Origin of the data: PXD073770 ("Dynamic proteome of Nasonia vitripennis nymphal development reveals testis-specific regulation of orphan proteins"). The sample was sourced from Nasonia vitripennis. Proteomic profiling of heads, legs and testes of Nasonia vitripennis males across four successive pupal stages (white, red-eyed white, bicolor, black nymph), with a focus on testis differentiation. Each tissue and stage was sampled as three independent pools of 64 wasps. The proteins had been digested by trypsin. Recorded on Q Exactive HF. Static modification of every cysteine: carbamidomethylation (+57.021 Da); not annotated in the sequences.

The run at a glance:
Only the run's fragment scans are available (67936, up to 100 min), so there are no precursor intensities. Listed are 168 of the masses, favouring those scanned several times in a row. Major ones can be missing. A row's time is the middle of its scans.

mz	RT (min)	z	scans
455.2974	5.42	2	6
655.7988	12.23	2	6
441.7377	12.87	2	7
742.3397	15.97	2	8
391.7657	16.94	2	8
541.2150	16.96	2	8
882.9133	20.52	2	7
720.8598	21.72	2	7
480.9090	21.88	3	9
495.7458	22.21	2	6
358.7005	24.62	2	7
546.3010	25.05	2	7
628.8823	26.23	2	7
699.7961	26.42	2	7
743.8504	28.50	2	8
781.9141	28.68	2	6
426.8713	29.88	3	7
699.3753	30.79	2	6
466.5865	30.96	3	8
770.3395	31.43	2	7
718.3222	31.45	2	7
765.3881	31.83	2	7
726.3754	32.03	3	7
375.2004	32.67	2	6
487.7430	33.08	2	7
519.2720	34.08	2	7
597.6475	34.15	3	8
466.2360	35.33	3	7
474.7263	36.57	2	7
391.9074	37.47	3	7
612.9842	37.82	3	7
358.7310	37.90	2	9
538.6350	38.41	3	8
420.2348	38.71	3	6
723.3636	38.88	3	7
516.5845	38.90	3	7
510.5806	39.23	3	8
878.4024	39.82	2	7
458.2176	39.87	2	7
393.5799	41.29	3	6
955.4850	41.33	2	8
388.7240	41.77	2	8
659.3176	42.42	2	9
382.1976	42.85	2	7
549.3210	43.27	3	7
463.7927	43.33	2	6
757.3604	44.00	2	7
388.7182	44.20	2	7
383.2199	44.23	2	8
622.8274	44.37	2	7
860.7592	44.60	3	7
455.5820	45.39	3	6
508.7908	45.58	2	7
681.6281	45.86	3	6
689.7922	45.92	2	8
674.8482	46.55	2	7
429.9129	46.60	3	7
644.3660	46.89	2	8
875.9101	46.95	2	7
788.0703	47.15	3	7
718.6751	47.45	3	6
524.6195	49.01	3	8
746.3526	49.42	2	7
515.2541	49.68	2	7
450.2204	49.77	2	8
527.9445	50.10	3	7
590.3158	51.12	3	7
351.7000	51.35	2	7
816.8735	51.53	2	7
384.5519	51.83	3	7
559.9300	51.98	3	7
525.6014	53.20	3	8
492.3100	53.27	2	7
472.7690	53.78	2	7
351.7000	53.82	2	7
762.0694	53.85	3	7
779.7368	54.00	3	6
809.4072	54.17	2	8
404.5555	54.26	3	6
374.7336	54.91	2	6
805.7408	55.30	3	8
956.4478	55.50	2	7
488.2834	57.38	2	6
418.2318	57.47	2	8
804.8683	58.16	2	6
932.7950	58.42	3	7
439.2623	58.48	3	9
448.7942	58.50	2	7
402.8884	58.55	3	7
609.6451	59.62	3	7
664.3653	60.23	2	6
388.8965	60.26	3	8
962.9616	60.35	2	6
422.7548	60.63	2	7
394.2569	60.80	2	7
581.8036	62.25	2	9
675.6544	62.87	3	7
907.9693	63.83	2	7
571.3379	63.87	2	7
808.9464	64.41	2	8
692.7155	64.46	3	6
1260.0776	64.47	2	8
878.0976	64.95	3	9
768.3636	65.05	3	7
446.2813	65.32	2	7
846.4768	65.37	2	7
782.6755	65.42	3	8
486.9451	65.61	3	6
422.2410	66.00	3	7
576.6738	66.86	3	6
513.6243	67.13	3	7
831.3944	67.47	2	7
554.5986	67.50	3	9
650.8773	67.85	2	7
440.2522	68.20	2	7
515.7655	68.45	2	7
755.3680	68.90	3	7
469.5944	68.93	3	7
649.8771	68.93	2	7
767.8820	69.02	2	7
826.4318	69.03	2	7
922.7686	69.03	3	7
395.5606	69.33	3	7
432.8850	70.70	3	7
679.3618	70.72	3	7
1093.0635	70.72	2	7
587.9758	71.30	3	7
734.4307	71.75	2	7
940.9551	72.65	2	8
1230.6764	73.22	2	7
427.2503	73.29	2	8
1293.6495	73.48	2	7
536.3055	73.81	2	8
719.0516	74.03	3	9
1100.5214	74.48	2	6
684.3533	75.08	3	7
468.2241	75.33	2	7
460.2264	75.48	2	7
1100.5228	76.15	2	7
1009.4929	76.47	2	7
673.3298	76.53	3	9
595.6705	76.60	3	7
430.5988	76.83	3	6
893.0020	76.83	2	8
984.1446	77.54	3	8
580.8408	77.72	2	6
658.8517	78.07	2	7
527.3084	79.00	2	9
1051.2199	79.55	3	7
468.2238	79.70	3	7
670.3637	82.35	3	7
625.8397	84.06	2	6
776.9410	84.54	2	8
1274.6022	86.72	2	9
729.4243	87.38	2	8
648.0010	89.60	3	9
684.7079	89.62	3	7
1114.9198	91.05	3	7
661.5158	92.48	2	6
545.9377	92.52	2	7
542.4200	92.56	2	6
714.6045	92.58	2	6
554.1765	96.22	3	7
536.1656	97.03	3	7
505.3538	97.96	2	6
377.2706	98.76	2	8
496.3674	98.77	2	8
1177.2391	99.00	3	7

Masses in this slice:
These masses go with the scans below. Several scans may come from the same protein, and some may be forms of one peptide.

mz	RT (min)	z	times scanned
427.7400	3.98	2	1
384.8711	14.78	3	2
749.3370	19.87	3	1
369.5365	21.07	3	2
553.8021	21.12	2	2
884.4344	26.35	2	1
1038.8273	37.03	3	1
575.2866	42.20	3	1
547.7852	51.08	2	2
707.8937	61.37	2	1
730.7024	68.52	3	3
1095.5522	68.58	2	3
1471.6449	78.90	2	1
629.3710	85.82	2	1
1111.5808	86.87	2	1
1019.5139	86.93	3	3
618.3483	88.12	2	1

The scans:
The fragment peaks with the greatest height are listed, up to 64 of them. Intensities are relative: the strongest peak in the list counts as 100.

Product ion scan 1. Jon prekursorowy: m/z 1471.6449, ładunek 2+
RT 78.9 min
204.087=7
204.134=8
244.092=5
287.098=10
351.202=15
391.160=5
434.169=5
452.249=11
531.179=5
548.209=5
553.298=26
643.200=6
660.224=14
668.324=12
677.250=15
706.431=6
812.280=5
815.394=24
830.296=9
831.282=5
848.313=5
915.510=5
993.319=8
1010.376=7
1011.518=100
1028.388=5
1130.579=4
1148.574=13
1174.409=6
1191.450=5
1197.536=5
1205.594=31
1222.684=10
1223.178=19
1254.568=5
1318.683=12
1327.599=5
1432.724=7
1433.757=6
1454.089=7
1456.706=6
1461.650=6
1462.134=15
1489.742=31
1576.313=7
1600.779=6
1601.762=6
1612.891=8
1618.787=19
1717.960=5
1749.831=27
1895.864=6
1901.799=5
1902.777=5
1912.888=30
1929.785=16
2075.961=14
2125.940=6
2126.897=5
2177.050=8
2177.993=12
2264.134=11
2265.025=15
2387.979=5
Peptide: none found

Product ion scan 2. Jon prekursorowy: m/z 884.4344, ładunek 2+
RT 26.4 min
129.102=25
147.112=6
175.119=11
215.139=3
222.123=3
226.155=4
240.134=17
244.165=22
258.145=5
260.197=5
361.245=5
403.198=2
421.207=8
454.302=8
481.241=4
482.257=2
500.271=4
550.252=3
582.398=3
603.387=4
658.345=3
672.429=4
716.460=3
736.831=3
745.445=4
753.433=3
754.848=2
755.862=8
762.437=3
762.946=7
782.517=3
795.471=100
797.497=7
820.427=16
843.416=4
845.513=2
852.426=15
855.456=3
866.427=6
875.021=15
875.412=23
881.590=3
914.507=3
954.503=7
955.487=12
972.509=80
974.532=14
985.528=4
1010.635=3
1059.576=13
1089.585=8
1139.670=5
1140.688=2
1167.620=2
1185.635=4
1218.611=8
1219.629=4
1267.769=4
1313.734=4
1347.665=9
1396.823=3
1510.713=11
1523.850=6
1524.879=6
Peptide: not identified
Several fragments fit a peptide of similar m/z: EIKEKEEVSLKPIPK (2+, m/z 884.02): 147.112: y1, 244.165: y2, 454.302: y4, 500.271: b4, 582.398: y5, 782.517: y7, 1139.670: y10, 1185.635: b10, 1267.769: y11, 1313.734: b11

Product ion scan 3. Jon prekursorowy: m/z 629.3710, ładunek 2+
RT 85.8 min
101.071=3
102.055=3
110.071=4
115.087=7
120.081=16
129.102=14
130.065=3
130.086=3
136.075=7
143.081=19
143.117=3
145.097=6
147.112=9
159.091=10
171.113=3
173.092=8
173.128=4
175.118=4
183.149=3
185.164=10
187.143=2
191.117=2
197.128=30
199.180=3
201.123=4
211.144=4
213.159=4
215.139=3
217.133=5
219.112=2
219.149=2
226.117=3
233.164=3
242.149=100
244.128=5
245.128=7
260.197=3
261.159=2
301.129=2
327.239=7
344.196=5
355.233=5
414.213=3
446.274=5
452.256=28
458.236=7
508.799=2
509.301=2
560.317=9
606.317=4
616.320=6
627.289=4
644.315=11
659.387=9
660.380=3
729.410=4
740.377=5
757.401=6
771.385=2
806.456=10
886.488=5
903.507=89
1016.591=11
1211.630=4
Peptide: AAVLPFVNWLK (prob. 0.99)
Peak labels: 115.087: a2, 120.081: F immonium, 129.102: y1-H2O, 130.086: y1-NH3, 143.081: b2, 143.117: int. AV-CO, 147.112: y1, 159.091: W immonium, 171.113: int. AV, 183.149: int. LP-CO, 185.164: int. VL-CO, 211.144: int. LP, 213.159: int. VL, 217.133: int. PF-CO, 242.149: b3, 245.128: int. PF, 260.197: y2, 301.129: int. NW, 327.239: a4, 344.196: int. PFV, 355.233: b4, 414.213: int. NWL, 446.274: y3, 452.256: y7++, 458.236: int. PFVN, 508.799: y8++, 509.301: y8++ M+1, 560.317: y4, 644.315: int. PFVNW, 659.387: y5, 757.401: int. PFVNWL, 806.456: y6, 886.488: y7-NH3, 903.507: y7, 1016.591: y8

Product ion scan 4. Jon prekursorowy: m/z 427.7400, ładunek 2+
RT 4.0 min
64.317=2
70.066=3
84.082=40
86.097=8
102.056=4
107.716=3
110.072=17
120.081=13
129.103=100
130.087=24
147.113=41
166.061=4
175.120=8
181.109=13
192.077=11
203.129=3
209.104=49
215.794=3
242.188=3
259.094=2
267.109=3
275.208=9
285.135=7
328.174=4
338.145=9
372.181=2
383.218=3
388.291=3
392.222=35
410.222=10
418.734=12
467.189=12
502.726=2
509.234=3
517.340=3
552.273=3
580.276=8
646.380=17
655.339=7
Peptide: AHEELKK (prob. 0.99)
Peak labels: 84.082: K-NH3 immonium, 86.097: L/I immonium, 102.056: E immonium, 110.072: H immonium, 129.103: y1-H2O, 130.087: y1-NH3, 147.113: y1, 181.109: a2, 209.104: b2, 242.188: int. LK, 259.094: int. EE, 267.109: int. HE, 275.208: y2, 338.145: b3, 383.218: y6-H2O++, 388.291: y3, 392.222: y6++, 418.734: precursor-H2O++, 467.189: b4, 509.234: int. HEEL, 517.340: y4, 580.276: b5, 646.380: y5

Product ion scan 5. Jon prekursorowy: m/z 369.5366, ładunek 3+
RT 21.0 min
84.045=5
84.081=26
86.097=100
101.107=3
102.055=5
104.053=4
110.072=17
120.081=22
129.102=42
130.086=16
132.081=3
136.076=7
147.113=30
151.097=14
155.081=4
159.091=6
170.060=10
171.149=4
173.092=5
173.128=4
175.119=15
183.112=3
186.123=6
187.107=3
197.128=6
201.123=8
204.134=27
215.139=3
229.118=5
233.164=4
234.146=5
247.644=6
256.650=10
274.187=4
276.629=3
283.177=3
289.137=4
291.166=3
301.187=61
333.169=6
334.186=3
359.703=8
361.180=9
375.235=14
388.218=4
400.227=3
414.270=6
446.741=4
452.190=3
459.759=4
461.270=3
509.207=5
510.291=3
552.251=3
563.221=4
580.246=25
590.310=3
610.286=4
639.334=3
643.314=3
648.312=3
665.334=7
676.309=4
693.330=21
Peptide: ANHEGALIPGK (prob. 0.99)
Peak labels: 84.045: E-H2O immonium, 84.081: K-NH3 immonium, 86.097: L/I immonium, 101.107: K immonium, 102.055: E immonium, 110.072: H immonium, 129.102: y1-H2O, 130.086: y1-NH3, 147.113: y1, 151.097: y3++, 155.081: int. PG, 186.123: y2-H2O, 187.107: y2-NH3, 204.134: y2, 283.177: y3-H2O, 301.187: y3, 414.270: y4, 452.190: b4, 509.207: b5, 552.251: a6, 563.221: b6-NH3, 580.246: b6, 665.334: a7, 676.309: b7-NH3, 693.330: b7

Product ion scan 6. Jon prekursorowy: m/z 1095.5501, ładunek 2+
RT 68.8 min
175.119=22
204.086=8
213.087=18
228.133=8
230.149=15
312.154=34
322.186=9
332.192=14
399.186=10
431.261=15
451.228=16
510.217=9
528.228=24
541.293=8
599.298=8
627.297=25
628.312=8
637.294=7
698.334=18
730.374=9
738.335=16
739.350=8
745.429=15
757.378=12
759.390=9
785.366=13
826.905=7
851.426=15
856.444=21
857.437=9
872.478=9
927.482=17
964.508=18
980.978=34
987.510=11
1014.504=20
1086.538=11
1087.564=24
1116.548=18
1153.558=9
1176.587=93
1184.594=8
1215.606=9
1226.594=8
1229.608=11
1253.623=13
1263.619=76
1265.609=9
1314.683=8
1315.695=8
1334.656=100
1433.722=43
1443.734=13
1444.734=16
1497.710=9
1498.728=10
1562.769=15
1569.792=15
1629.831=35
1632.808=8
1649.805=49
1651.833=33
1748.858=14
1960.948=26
Peptide: TKPDVSEVASPDILTADEFR (prob. 0.99)
Peak labels: 175.119: y1, 213.087: int. PD, 230.149: b2, 312.154: int. PDV, 322.186: y2, 399.186: int. PDVS, 451.228: y3, 528.228: int. PDVSE, 541.293: b5, 627.297: int. PDVSEV, 637.294: y5, 738.335: y6, 757.378: b7, 851.426: y7, 856.444: b8, 927.482: b9, 964.508: y8, 980.978: y18++, 1014.504: b10, 1086.538: precursor-H2O++, 1176.587: y10, 1226.594: b12, 1263.619: y11, 1334.656: y12, 1433.722: y13, 1562.769: y14, 1649.805: y15, 1748.858: y16, 1960.948: y18

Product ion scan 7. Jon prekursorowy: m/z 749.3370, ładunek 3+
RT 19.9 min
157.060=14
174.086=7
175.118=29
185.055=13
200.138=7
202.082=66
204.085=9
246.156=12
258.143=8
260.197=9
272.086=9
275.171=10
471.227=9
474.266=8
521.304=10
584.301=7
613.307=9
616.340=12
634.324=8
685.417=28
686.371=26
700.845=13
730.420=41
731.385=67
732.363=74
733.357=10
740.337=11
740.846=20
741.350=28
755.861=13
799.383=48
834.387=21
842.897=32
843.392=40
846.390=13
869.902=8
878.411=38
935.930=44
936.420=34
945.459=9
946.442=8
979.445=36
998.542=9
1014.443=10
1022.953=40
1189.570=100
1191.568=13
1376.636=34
Peptide: SNSSDASSATQHQVDDAAAQQK (prob. 0.99)
Peak labels: 174.086: a2, 185.055: b2-NH3, 202.082: b2, 258.143: y2-NH3, 272.086: b3-NH3, 275.171: y2, 474.266: y4, 616.340: y6, 755.861: y14++, 799.383: y15++, 834.387: y16-NH3++, 842.897: y16++, 843.392: y16++ M+1, 846.390: y8, 869.902: y17-NH3++, 878.411: y17++, 935.930: y18++, 945.459: y9, 979.445: y19++, 1014.443: y20-NH3++, 1022.953: y20++

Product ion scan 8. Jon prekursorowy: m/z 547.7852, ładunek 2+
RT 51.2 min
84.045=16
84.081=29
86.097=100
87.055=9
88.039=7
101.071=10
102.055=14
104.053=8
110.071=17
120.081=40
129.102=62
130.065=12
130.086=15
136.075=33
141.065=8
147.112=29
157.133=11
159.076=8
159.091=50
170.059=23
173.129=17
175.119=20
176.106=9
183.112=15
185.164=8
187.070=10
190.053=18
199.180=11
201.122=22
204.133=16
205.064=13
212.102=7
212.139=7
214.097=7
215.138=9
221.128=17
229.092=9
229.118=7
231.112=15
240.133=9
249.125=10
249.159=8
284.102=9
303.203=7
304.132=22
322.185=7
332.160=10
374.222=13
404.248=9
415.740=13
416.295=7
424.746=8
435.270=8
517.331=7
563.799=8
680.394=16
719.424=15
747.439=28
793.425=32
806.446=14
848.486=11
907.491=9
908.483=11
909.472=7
Peptide: WNGGYLTVGK (prob. 0.99)
Peak labels: 84.081: K-NH3 immonium, 86.097: L/I immonium, 87.055: N immonium, 129.102: y1-H2O, 130.086: y1-NH3, 136.075: Y immonium, 147.112: y1, 159.091: W immonium, 204.133: y2, 229.092: int. NGG, 284.102: b2-NH3, 303.203: y3, 404.248: y4, 517.331: y5, 680.394: y6, 908.483: y9

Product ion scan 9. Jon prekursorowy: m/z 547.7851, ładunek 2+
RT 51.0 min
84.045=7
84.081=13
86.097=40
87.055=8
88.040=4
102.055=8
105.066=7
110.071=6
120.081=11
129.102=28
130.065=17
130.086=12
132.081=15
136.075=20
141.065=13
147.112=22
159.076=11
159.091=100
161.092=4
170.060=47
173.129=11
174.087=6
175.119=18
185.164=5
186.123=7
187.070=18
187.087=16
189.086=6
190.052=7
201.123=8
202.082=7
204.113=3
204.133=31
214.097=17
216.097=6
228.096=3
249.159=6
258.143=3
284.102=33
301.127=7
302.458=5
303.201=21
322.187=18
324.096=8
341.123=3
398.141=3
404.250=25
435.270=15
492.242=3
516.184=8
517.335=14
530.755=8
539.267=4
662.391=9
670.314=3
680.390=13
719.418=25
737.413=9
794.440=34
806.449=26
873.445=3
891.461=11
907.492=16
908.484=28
Same precursor as scan 8 and at about the same time. Recurring here: that scan's y1, y2, y3, y4, y5, y6 and y9.
Peptide: WNGGYLTVGK (prob. 0.99)
Peak labels: 84.081: K-NH3 immonium, 86.097: L/I immonium, 87.055: N immonium, 129.102: y1-H2O, 130.086: y1-NH3, 136.075: Y immonium, 147.112: y1, 159.091: W immonium, 173.129: int. TV-CO, 186.123: y2-H2O, 201.123: int. TV, 204.133: y2, 258.143: int. TVG, 284.102: b2-NH3, 301.127: b2, 303.201: y3, 341.123: b3-NH3, 398.141: b4-NH3, 404.250: y4, 517.335: y5, 539.267: precursor-NH3++, 662.391: y6-H2O, 680.390: y6, 719.418: y7-H2O, 737.413: y7, 794.440: y8, 891.461: y9-NH3, 908.484: y9

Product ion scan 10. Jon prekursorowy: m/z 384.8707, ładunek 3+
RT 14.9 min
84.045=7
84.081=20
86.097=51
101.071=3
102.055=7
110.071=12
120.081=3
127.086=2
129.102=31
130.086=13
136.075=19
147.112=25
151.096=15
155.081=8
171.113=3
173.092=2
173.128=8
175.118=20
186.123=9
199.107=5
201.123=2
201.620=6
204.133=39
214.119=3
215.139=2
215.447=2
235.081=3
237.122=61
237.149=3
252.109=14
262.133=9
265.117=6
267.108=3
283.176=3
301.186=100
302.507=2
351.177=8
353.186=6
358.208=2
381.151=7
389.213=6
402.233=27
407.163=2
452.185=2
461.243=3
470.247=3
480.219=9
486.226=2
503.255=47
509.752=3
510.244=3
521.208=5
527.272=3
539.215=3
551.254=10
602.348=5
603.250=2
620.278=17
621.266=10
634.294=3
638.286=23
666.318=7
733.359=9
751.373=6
Peptide: VNHEASLTPGK (prob. 0.99)
Peak labels: 84.045: E-H2O immonium, 84.081: K-NH3 immonium, 86.097: L/I immonium, 102.055: E immonium, 110.071: H immonium, 127.086: int. PG-CO, 129.102: y1-H2O, 130.086: y1-NH3, 147.112: y1, 151.096: y3++, 155.081: int. PG, 171.113: int. TP-CO, 173.128: int. SL-CO, 186.123: a2, 199.107: int. TP, 201.123: int. SL, 201.620: y4++, 204.133: y2, 214.119: b2, 215.139: int. LT, 252.109: int. NH, 267.108: int. HE, 283.176: y3-H2O, 301.186: y3, 351.177: b3, 381.151: int. NHE, 402.233: y4, 452.185: int. NHEA, 461.243: y9-H2O++, 470.247: y9++, 480.219: b4, 527.272: y10++, 551.254: b5, 602.348: y6, 620.278: b6-H2O, 621.266: b6-NH3, 638.286: b6, 733.359: b7-H2O, 751.373: b7

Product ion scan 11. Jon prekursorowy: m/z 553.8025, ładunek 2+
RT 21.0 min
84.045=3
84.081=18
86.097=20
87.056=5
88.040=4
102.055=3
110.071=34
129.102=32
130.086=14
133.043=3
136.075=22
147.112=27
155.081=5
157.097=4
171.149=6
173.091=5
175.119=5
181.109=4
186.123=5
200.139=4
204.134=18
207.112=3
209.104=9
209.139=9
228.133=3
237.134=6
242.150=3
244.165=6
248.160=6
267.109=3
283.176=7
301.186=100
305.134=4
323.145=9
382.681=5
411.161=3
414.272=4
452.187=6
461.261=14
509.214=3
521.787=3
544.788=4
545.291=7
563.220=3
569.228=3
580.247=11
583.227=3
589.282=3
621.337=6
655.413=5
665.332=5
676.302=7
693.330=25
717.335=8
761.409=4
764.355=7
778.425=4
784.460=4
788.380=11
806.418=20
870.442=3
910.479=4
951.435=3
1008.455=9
The same neutral mass as scan 5, at another charge and at about the same time. Recurring here: scan 5's b4, b5, b6, b7, y1, y2, y3 and y4.
Peptide: ANHEGALIPGK (prob. 0.99)
Peak labels: 84.045: E-H2O immonium, 84.081: K-NH3 immonium, 86.097: L/I immonium, 87.056: N immonium, 102.055: E immonium, 110.071: H immonium, 129.102: y1-H2O, 130.086: y1-NH3, 147.112: y1, 155.081: int. PG, 186.123: y2-H2O, 204.134: y2, 242.150: int. GAL, 267.109: int. HE, 283.176: y3-H2O, 301.186: y3, 305.134: b3-H2O, 323.145: b3, 414.272: y4, 452.187: b4, 461.261: y9++, 509.214: b5, 545.291: precursor-NH3++, 563.220: b6-NH3, 580.247: b6, 655.413: y7, 665.332: a7, 676.302: b7-NH3, 693.330: b7, 778.425: a8, 784.460: y8, 806.418: b8

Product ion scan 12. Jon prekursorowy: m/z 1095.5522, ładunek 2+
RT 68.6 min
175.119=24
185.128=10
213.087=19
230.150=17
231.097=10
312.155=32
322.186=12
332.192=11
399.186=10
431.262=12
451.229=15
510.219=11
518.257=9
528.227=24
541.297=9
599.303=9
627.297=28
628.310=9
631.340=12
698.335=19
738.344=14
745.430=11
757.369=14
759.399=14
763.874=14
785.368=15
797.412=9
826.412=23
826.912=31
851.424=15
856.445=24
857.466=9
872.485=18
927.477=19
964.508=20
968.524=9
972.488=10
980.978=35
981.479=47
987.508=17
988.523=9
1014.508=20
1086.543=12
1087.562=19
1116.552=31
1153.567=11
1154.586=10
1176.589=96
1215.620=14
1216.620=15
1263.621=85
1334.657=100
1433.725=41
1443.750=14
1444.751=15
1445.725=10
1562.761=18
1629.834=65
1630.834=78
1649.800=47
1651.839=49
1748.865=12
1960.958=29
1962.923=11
The same precursor as scan 6 and at about the same time. Recurring here: scan 6's y11, y12, y13, y14, y15, y16, y18 and y18++.
Peptide: TKPDVSEVASPDILTADEFR (prob. 0.99)
Peak labels: 175.119: y1, 213.087: int. PD, 230.150: b2, 312.155: int. PDV, 322.186: y2, 399.186: int. PDVS, 451.229: y3, 528.227: int. PDVSE, 541.297: b5, 627.297: int. PDVSEV, 738.344: y6, 757.369: b7, 851.424: y7, 856.445: b8, 927.477: b9, 964.508: y8, 980.978: y18++, 981.479: y18++ M+1, 1014.508: b10, 1086.543: precursor-H2O++, 1176.589: y10, 1263.621: y11, 1334.657: y12, 1433.725: y13, 1562.761: y14, 1649.800: y15, 1748.865: y16, 1960.958: y18

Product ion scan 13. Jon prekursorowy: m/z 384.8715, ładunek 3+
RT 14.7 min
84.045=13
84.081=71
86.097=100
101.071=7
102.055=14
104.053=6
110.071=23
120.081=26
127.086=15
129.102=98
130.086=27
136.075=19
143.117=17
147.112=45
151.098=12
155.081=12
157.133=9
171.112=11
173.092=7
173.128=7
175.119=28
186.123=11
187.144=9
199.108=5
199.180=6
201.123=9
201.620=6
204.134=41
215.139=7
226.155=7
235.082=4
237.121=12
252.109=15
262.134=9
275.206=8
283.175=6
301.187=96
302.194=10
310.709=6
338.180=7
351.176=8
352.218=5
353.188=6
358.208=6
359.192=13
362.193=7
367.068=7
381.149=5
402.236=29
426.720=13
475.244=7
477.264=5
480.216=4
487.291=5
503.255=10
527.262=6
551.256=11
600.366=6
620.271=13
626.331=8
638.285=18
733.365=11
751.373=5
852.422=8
The same precursor as scan 10 and at about the same time. Shared peaks include scan 10's b7, y1, y2, y3, y3++, y4, y4++ and y10++.
Peptide: VNHEASLTPGK (prob. 0.99)
Peak labels: 84.045: E-H2O immonium, 84.081: K-NH3 immonium, 86.097: L/I immonium, 102.055: E immonium, 110.071: H immonium, 127.086: int. PG-CO, 129.102: y1-H2O, 130.086: y1-NH3, 147.112: y1, 151.098: y3++, 155.081: int. PG, 171.112: int. TP-CO, 173.128: int. SL-CO, 186.123: a2, 187.144: int. LT-CO, 199.108: int. TP, 201.123: int. SL, 201.620: y4++, 204.134: y2, 215.139: int. LT, 252.109: int. NH, 283.175: y3-H2O, 301.187: y3, 351.176: b3, 381.149: int. NHE, 402.236: y4, 426.720: b8++, 475.244: b9++, 480.216: b4, 527.262: y10++, 551.256: b5, 620.271: b6-H2O, 638.285: b6, 733.365: b7-H2O, 751.373: b7, 852.422: b8

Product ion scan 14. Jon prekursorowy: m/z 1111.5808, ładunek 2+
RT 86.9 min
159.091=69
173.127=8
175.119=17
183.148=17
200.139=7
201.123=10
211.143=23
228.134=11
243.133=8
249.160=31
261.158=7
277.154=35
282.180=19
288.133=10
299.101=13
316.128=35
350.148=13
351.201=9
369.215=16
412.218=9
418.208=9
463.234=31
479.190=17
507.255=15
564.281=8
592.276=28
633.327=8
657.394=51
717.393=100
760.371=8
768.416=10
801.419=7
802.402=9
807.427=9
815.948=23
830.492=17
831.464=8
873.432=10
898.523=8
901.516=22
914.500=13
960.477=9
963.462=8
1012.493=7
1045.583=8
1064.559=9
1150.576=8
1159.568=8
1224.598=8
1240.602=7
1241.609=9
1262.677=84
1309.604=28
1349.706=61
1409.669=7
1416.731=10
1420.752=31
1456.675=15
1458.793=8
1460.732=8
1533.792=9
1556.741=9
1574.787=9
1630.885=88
Peptide: IYWEPLASPTYALPISSWK (prob. 0.99)
Peak labels: 159.091: W immonium, 173.127: int. IS-CO, 183.148: int. PL-CO, 201.123: int. IS, 211.143: int. PL, 249.160: a2, 277.154: b2, 282.180: int. PLA, 288.133: int. WE-CO, 316.128: int. WE, 350.148: int. YW, 369.215: int. PLAS, 463.234: b3, 479.190: int. YWE, 507.255: y4, 564.281: a4, 592.276: b4, 717.393: y6, 802.402: b6, 807.427: y15-NH3++, 815.948: y15++, 901.516: y8, 960.477: b8, 1262.677: y11, 1349.706: y12, 1420.752: y13, 1630.885: y15

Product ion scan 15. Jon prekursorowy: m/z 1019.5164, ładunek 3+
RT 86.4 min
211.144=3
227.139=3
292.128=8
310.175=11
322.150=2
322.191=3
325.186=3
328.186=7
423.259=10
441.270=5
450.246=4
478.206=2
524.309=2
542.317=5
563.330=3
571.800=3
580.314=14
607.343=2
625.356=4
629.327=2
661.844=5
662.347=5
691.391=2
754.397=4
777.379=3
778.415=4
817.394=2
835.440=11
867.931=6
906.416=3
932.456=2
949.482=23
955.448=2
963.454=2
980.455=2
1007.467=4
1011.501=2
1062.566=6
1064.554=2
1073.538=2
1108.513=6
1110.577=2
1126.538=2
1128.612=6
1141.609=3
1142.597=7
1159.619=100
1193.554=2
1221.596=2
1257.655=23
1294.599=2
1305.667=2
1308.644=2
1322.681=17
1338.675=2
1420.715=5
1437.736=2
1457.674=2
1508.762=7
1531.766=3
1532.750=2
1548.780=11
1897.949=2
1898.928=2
Peptide: (ac)-ALTLTTEDKLEYQWYPINGSQIQFR (prob. 0.99)
Peak labels: 211.144: int. PI, 227.139: b2, 292.128: int. YQ, 310.175: b3-H2O, 322.191: y2, 325.186: int. PIN, 328.186: b3, 423.259: b4-H2O, 441.270: b4, 450.246: y3, 478.206: int. YQW, 524.309: b5-H2O, 542.317: b5, 563.330: y4, 571.800: y10-NH3++, 580.314: y10++, 625.356: b6-H2O, 629.327: b11++, 661.844: y11++, 662.347: y11++ M+1, 691.391: y5, 754.397: b7-H2O, 778.415: y6, 835.440: y7, 867.931: b14++, 932.456: y8-NH3, 949.482: y8, 1062.566: y9, 1128.612: b10, 1141.609: y10-H2O, 1142.597: y10-NH3, 1159.619: y10, 1257.655: b11, 1305.667: y11-NH3, 1308.644: y21++, 1322.681: y11, 1420.715: b12, 1508.762: y12, 1548.780: b13

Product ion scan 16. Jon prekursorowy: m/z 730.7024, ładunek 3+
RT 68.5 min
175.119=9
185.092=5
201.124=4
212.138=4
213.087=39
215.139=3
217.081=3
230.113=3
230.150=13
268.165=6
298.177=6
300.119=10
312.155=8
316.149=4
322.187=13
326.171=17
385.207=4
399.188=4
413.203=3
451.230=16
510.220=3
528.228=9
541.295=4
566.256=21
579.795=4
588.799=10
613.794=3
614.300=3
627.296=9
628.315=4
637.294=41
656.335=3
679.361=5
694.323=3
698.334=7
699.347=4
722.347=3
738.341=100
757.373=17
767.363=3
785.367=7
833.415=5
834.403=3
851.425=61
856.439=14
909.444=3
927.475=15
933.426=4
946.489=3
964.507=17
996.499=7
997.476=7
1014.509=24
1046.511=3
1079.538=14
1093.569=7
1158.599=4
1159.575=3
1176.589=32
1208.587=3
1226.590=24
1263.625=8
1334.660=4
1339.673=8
The same neutral mass as scan 6, at another charge and at about the same time. Recurring here: that scan's y3, y5, y6, y7, y8, y10, y11 and y12.
Peptide: TKPDVSEVASPDILTADEFR (prob. 0.99)
Peak labels: 175.119: y1, 185.092: int. SP, 212.138: b2-H2O, 213.087: int. PD, 215.139: int. LT, 217.081: int. SE, 230.150: b2, 300.119: int. SPD, 312.155: int. PDV, 316.149: int. VSE, 322.187: y2, 326.171: int. PDI, 399.188: int. PDVS, 413.203: int. SPDI, 451.230: y3, 528.228: int. PDVSE, 541.295: b5, 566.256: y4, 579.795: y10-H2O++, 588.799: y10++, 613.794: b12++, 614.300: b12++ M+1, 627.296: int. PDVSEV, 637.294: y5, 738.341: y6, 757.373: b7, 833.415: y7-H2O, 834.403: y7-NH3, 851.425: y7, 856.439: b8, 927.475: b9, 964.507: y8, 996.499: b10-H2O, 997.476: b10-NH3, 1014.509: b10, 1079.538: y9, 1176.589: y10, 1208.587: b12-H2O, 1226.590: b12, 1263.625: y11, 1334.660: y12, 1339.673: b13

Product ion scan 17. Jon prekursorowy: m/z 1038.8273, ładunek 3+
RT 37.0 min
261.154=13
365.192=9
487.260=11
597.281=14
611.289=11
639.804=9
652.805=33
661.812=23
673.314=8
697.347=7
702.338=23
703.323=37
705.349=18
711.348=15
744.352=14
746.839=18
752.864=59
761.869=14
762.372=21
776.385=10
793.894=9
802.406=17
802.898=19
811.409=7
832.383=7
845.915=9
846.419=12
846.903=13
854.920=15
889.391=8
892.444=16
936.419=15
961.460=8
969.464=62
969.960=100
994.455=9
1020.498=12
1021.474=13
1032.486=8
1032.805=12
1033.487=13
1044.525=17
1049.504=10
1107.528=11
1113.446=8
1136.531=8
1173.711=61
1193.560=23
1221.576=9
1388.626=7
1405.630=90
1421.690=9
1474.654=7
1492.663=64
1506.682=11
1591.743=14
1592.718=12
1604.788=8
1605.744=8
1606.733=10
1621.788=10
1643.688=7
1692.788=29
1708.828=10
Peptide: unassigned
Several fragments fit a peptide of similar m/z: INHNGHTGYLNTVTVSPDGSLCASGGKDNK (3+, m/z 1038.50): 261.154: y2, 365.192: b3, 673.314: b6, 705.349: y7, 776.385: y8, 936.419: y9, 994.455: b9, 1049.504: y10, 1107.528: b10, 1136.531: y11, 1193.560: y12, 1221.576: b11, 1405.630: y14, 1421.690: b13, 1492.663: y15, 1591.743: y16, 1692.788: y17

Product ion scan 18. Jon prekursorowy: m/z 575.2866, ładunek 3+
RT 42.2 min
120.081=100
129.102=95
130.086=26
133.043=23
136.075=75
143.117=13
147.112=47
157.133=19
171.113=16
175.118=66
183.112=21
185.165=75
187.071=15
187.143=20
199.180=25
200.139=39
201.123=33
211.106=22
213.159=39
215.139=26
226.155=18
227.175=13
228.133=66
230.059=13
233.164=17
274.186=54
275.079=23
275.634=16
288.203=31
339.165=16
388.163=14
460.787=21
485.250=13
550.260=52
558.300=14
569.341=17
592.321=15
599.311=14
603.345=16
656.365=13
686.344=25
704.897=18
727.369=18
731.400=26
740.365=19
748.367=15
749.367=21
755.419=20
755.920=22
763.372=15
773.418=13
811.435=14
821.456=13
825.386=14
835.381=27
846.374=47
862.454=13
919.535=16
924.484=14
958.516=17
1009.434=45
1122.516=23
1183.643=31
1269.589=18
Peptide: VQQVFLYCSSHVEK (prob. 0.99)
Peak labels: 120.081: F immonium, 129.102: y1-H2O, 130.086: y1-NH3, 133.043: C(cam) immonium, 136.075: Y immonium, 147.112: y1, 200.139: a2, 211.106: b2-NH3, 228.133: b2, 339.165: b3-NH3, 599.311: y5, 686.344: y6, 846.374: y7, 1009.434: y8, 1122.516: y9, 1269.589: y10

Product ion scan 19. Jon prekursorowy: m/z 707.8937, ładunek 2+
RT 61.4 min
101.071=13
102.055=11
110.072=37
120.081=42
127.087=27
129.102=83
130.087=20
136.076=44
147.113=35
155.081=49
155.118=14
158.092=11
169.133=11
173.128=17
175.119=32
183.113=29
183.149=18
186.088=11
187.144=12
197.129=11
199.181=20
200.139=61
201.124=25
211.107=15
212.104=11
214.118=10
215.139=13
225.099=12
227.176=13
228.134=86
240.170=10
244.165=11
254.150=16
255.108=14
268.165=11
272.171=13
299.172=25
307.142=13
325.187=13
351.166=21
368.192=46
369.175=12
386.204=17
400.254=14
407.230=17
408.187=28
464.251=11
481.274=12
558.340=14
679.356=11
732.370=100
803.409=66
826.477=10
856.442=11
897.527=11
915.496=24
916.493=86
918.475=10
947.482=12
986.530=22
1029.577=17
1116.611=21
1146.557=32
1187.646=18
Peptide: LNASILAPNITCK (prob. 0.90)
Peak labels: 129.102: y1-H2O, 130.087: y1-NH3, 147.113: y1, 158.092: int. NA-CO, 173.128: int. SI-CO, 183.113: int. SI-H2O, 186.088: int. NA, 187.144: int. IT-CO, 197.129: int. IT-H2O, 199.181: int. IL-CO, 200.139: a2, 201.124: int. SI, 211.107: b2-NH3, 212.104: int. PN, 215.139: int. IT, 227.176: int. IL, 228.134: b2, 299.172: b3, 307.142: y2, 325.187: int. PNI, 368.192: b4-H2O, 369.175: b4-NH3, 386.204: b4, 408.187: y3, 481.274: b5-H2O, 732.370: y6, 803.409: y7, 916.493: y8, 1029.577: y9, 1116.611: y10, 1187.646: y11
Looks chimeric with: GPICADEIGVNLR (2+, m/z 707.36): 155.081: b2, 175.119: y1, 268.165: b3, 558.340: y5, 915.496: y8, 986.530: y9, 1146.557: y10

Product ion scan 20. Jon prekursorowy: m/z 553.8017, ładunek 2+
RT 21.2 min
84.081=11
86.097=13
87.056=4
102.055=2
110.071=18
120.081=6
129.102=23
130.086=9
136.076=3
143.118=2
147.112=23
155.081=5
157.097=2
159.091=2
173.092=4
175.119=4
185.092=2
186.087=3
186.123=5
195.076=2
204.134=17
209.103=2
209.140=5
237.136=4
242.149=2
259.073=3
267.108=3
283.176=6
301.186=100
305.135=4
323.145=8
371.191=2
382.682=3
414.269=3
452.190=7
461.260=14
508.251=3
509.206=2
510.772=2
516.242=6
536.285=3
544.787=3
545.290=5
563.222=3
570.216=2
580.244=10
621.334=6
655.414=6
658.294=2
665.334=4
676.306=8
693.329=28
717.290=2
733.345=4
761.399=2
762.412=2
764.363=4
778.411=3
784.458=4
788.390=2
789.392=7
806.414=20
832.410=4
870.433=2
Same neutral mass as scan 5, in a different charge state and at about the same time. The peaks in common include scan 5's b4, b5, b6, b7, y1, y2, y3 and y4.
Peptide: ANHEGALIPGK (prob. 0.99)
Peak labels: 84.081: K-NH3 immonium, 86.097: L/I immonium, 87.056: N immonium, 102.055: E immonium, 110.071: H immonium, 129.102: y1-H2O, 130.086: y1-NH3, 147.112: y1, 155.081: int. PG, 186.087: b2, 186.123: y2-H2O, 204.134: y2, 242.149: int. GAL, 267.108: int. HE, 283.176: y3-H2O, 301.186: y3, 305.135: b3-H2O, 323.145: b3, 371.191: int. EGAL, 414.269: y4, 452.190: b4, 461.260: y9++, 509.206: b5, 545.290: precursor-NH3++, 563.222: b6-NH3, 580.244: b6, 655.414: y7, 665.334: a7, 676.306: b7-NH3, 693.329: b7, 784.458: y8, 789.392: b8-NH3, 806.414: b8

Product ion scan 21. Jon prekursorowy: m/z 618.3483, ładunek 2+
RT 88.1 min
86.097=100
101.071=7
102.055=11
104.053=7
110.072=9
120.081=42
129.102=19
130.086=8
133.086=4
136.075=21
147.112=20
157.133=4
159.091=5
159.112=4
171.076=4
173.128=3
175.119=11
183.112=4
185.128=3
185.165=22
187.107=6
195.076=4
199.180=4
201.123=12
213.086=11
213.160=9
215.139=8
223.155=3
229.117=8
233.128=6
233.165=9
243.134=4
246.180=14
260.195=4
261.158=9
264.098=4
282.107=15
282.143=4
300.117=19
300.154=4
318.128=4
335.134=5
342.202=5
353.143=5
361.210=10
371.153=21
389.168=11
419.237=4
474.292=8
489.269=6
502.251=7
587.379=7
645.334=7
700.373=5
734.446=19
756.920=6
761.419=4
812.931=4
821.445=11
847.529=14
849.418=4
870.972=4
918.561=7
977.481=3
Peptide: (ac)-STSAIFILDVK (prob. 0.99)
Peak labels: 86.097: L/I immonium, 102.055: a1, 120.081: F immonium, 129.102: y1-H2O, 130.086: y1-NH3, 147.112: y1, 157.133: int. AI-CO, 185.128: int. AI, 201.123: int. LD-CO, 213.086: b2-H2O, 229.117: int. LD, 233.165: int. IF-CO, 246.180: y2, 261.158: int. IF, 300.117: b3-H2O, 318.128: b3, 342.202: int. ILD, 361.210: y3, 371.153: b4-H2O, 389.168: b4, 474.292: y4, 489.269: int. FILD, 502.251: b5, 587.379: y5, 734.446: y6, 847.529: y7, 918.561: y8

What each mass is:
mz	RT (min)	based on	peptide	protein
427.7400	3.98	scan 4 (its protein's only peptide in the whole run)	AHEELKK	Tubulin-specific chaperone A (A0A7M6UWT4) (rests on one peptide)
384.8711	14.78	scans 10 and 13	VNHEASLTPGK	Farnesoic acid O-methyl transferase domain-containing protein (A0A7M7LUU8)
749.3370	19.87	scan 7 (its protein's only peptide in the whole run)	SNSSDASSATQHQVDDAAAQQK	Uncharacterized protein (A0A7M7QV41) (rests on one peptide)
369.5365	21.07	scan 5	ANHEGALIPGK	Farnesoic acid O-methyl transferase domain-containing protein (A0A7M7LUU8)
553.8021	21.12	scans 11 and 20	ANHEGALIPGK	Farnesoic acid O-methyl transferase domain-containing protein (A0A7M7LUU8)
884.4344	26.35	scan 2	no label	-
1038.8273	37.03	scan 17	no label	-
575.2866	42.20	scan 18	VQQVFLYCSSHVEK	Translation initiation factor eIF2B subunit epsilon (A0A7M7GI76)
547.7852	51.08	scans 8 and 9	WNGGYLTVGK	Farnesoic acid O-methyl transferase domain-containing protein (A0A7M7LUU8)
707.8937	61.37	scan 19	LNASILAPNITCK	Translation initiation factor eIF2B subunit epsilon (A0A7M7GI76)
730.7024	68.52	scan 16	TKPDVSEVASPDILTADEFR	Farnesoic acid O-methyl transferase domain-containing protein (A0A7M7LUU8)
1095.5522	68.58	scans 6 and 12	TKPDVSEVASPDILTADEFR	Farnesoic acid O-methyl transferase domain-containing protein (A0A7M7LUU8)
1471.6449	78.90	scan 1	no label	-
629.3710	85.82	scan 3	AAVLPFVNWLK	Translation initiation factor eIF2B subunit epsilon (A0A7M7GI76)
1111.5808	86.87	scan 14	IYWEPLASPTYALPISSWK	Translation initiation factor eIF2B subunit epsilon (A0A7M7GI76)
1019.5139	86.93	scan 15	(ac)-ALTLTTEDKLEYQWYPINGSQIQFR	Farnesoic acid O-methyl transferase domain-containing protein (A0A7M7LUU8)
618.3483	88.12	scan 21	(ac)-STSAIFILDVK	MHD domain-containing protein (A0A7M7GGP1)

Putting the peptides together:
- Scans 3, 14, 18 and 19: 4 peptides of Translation initiation factor eIF2B subunit epsilon (100124261, A0A7M7GI76). These scans cover residues 65-78, 262-280, 399-411 and 668-678 of its 688 residues.
- Scans 5, 6, 8, 9, 10, 11, 12, 13, 15, 16 and 20: 5 peptides of Farnesoic acid O-methyl transferase domain-containing protein (A0A7M7LUU8). These scans cover residues 2-26, 67-86, 92-101, 196-206 and 267-277 of its 304 residues.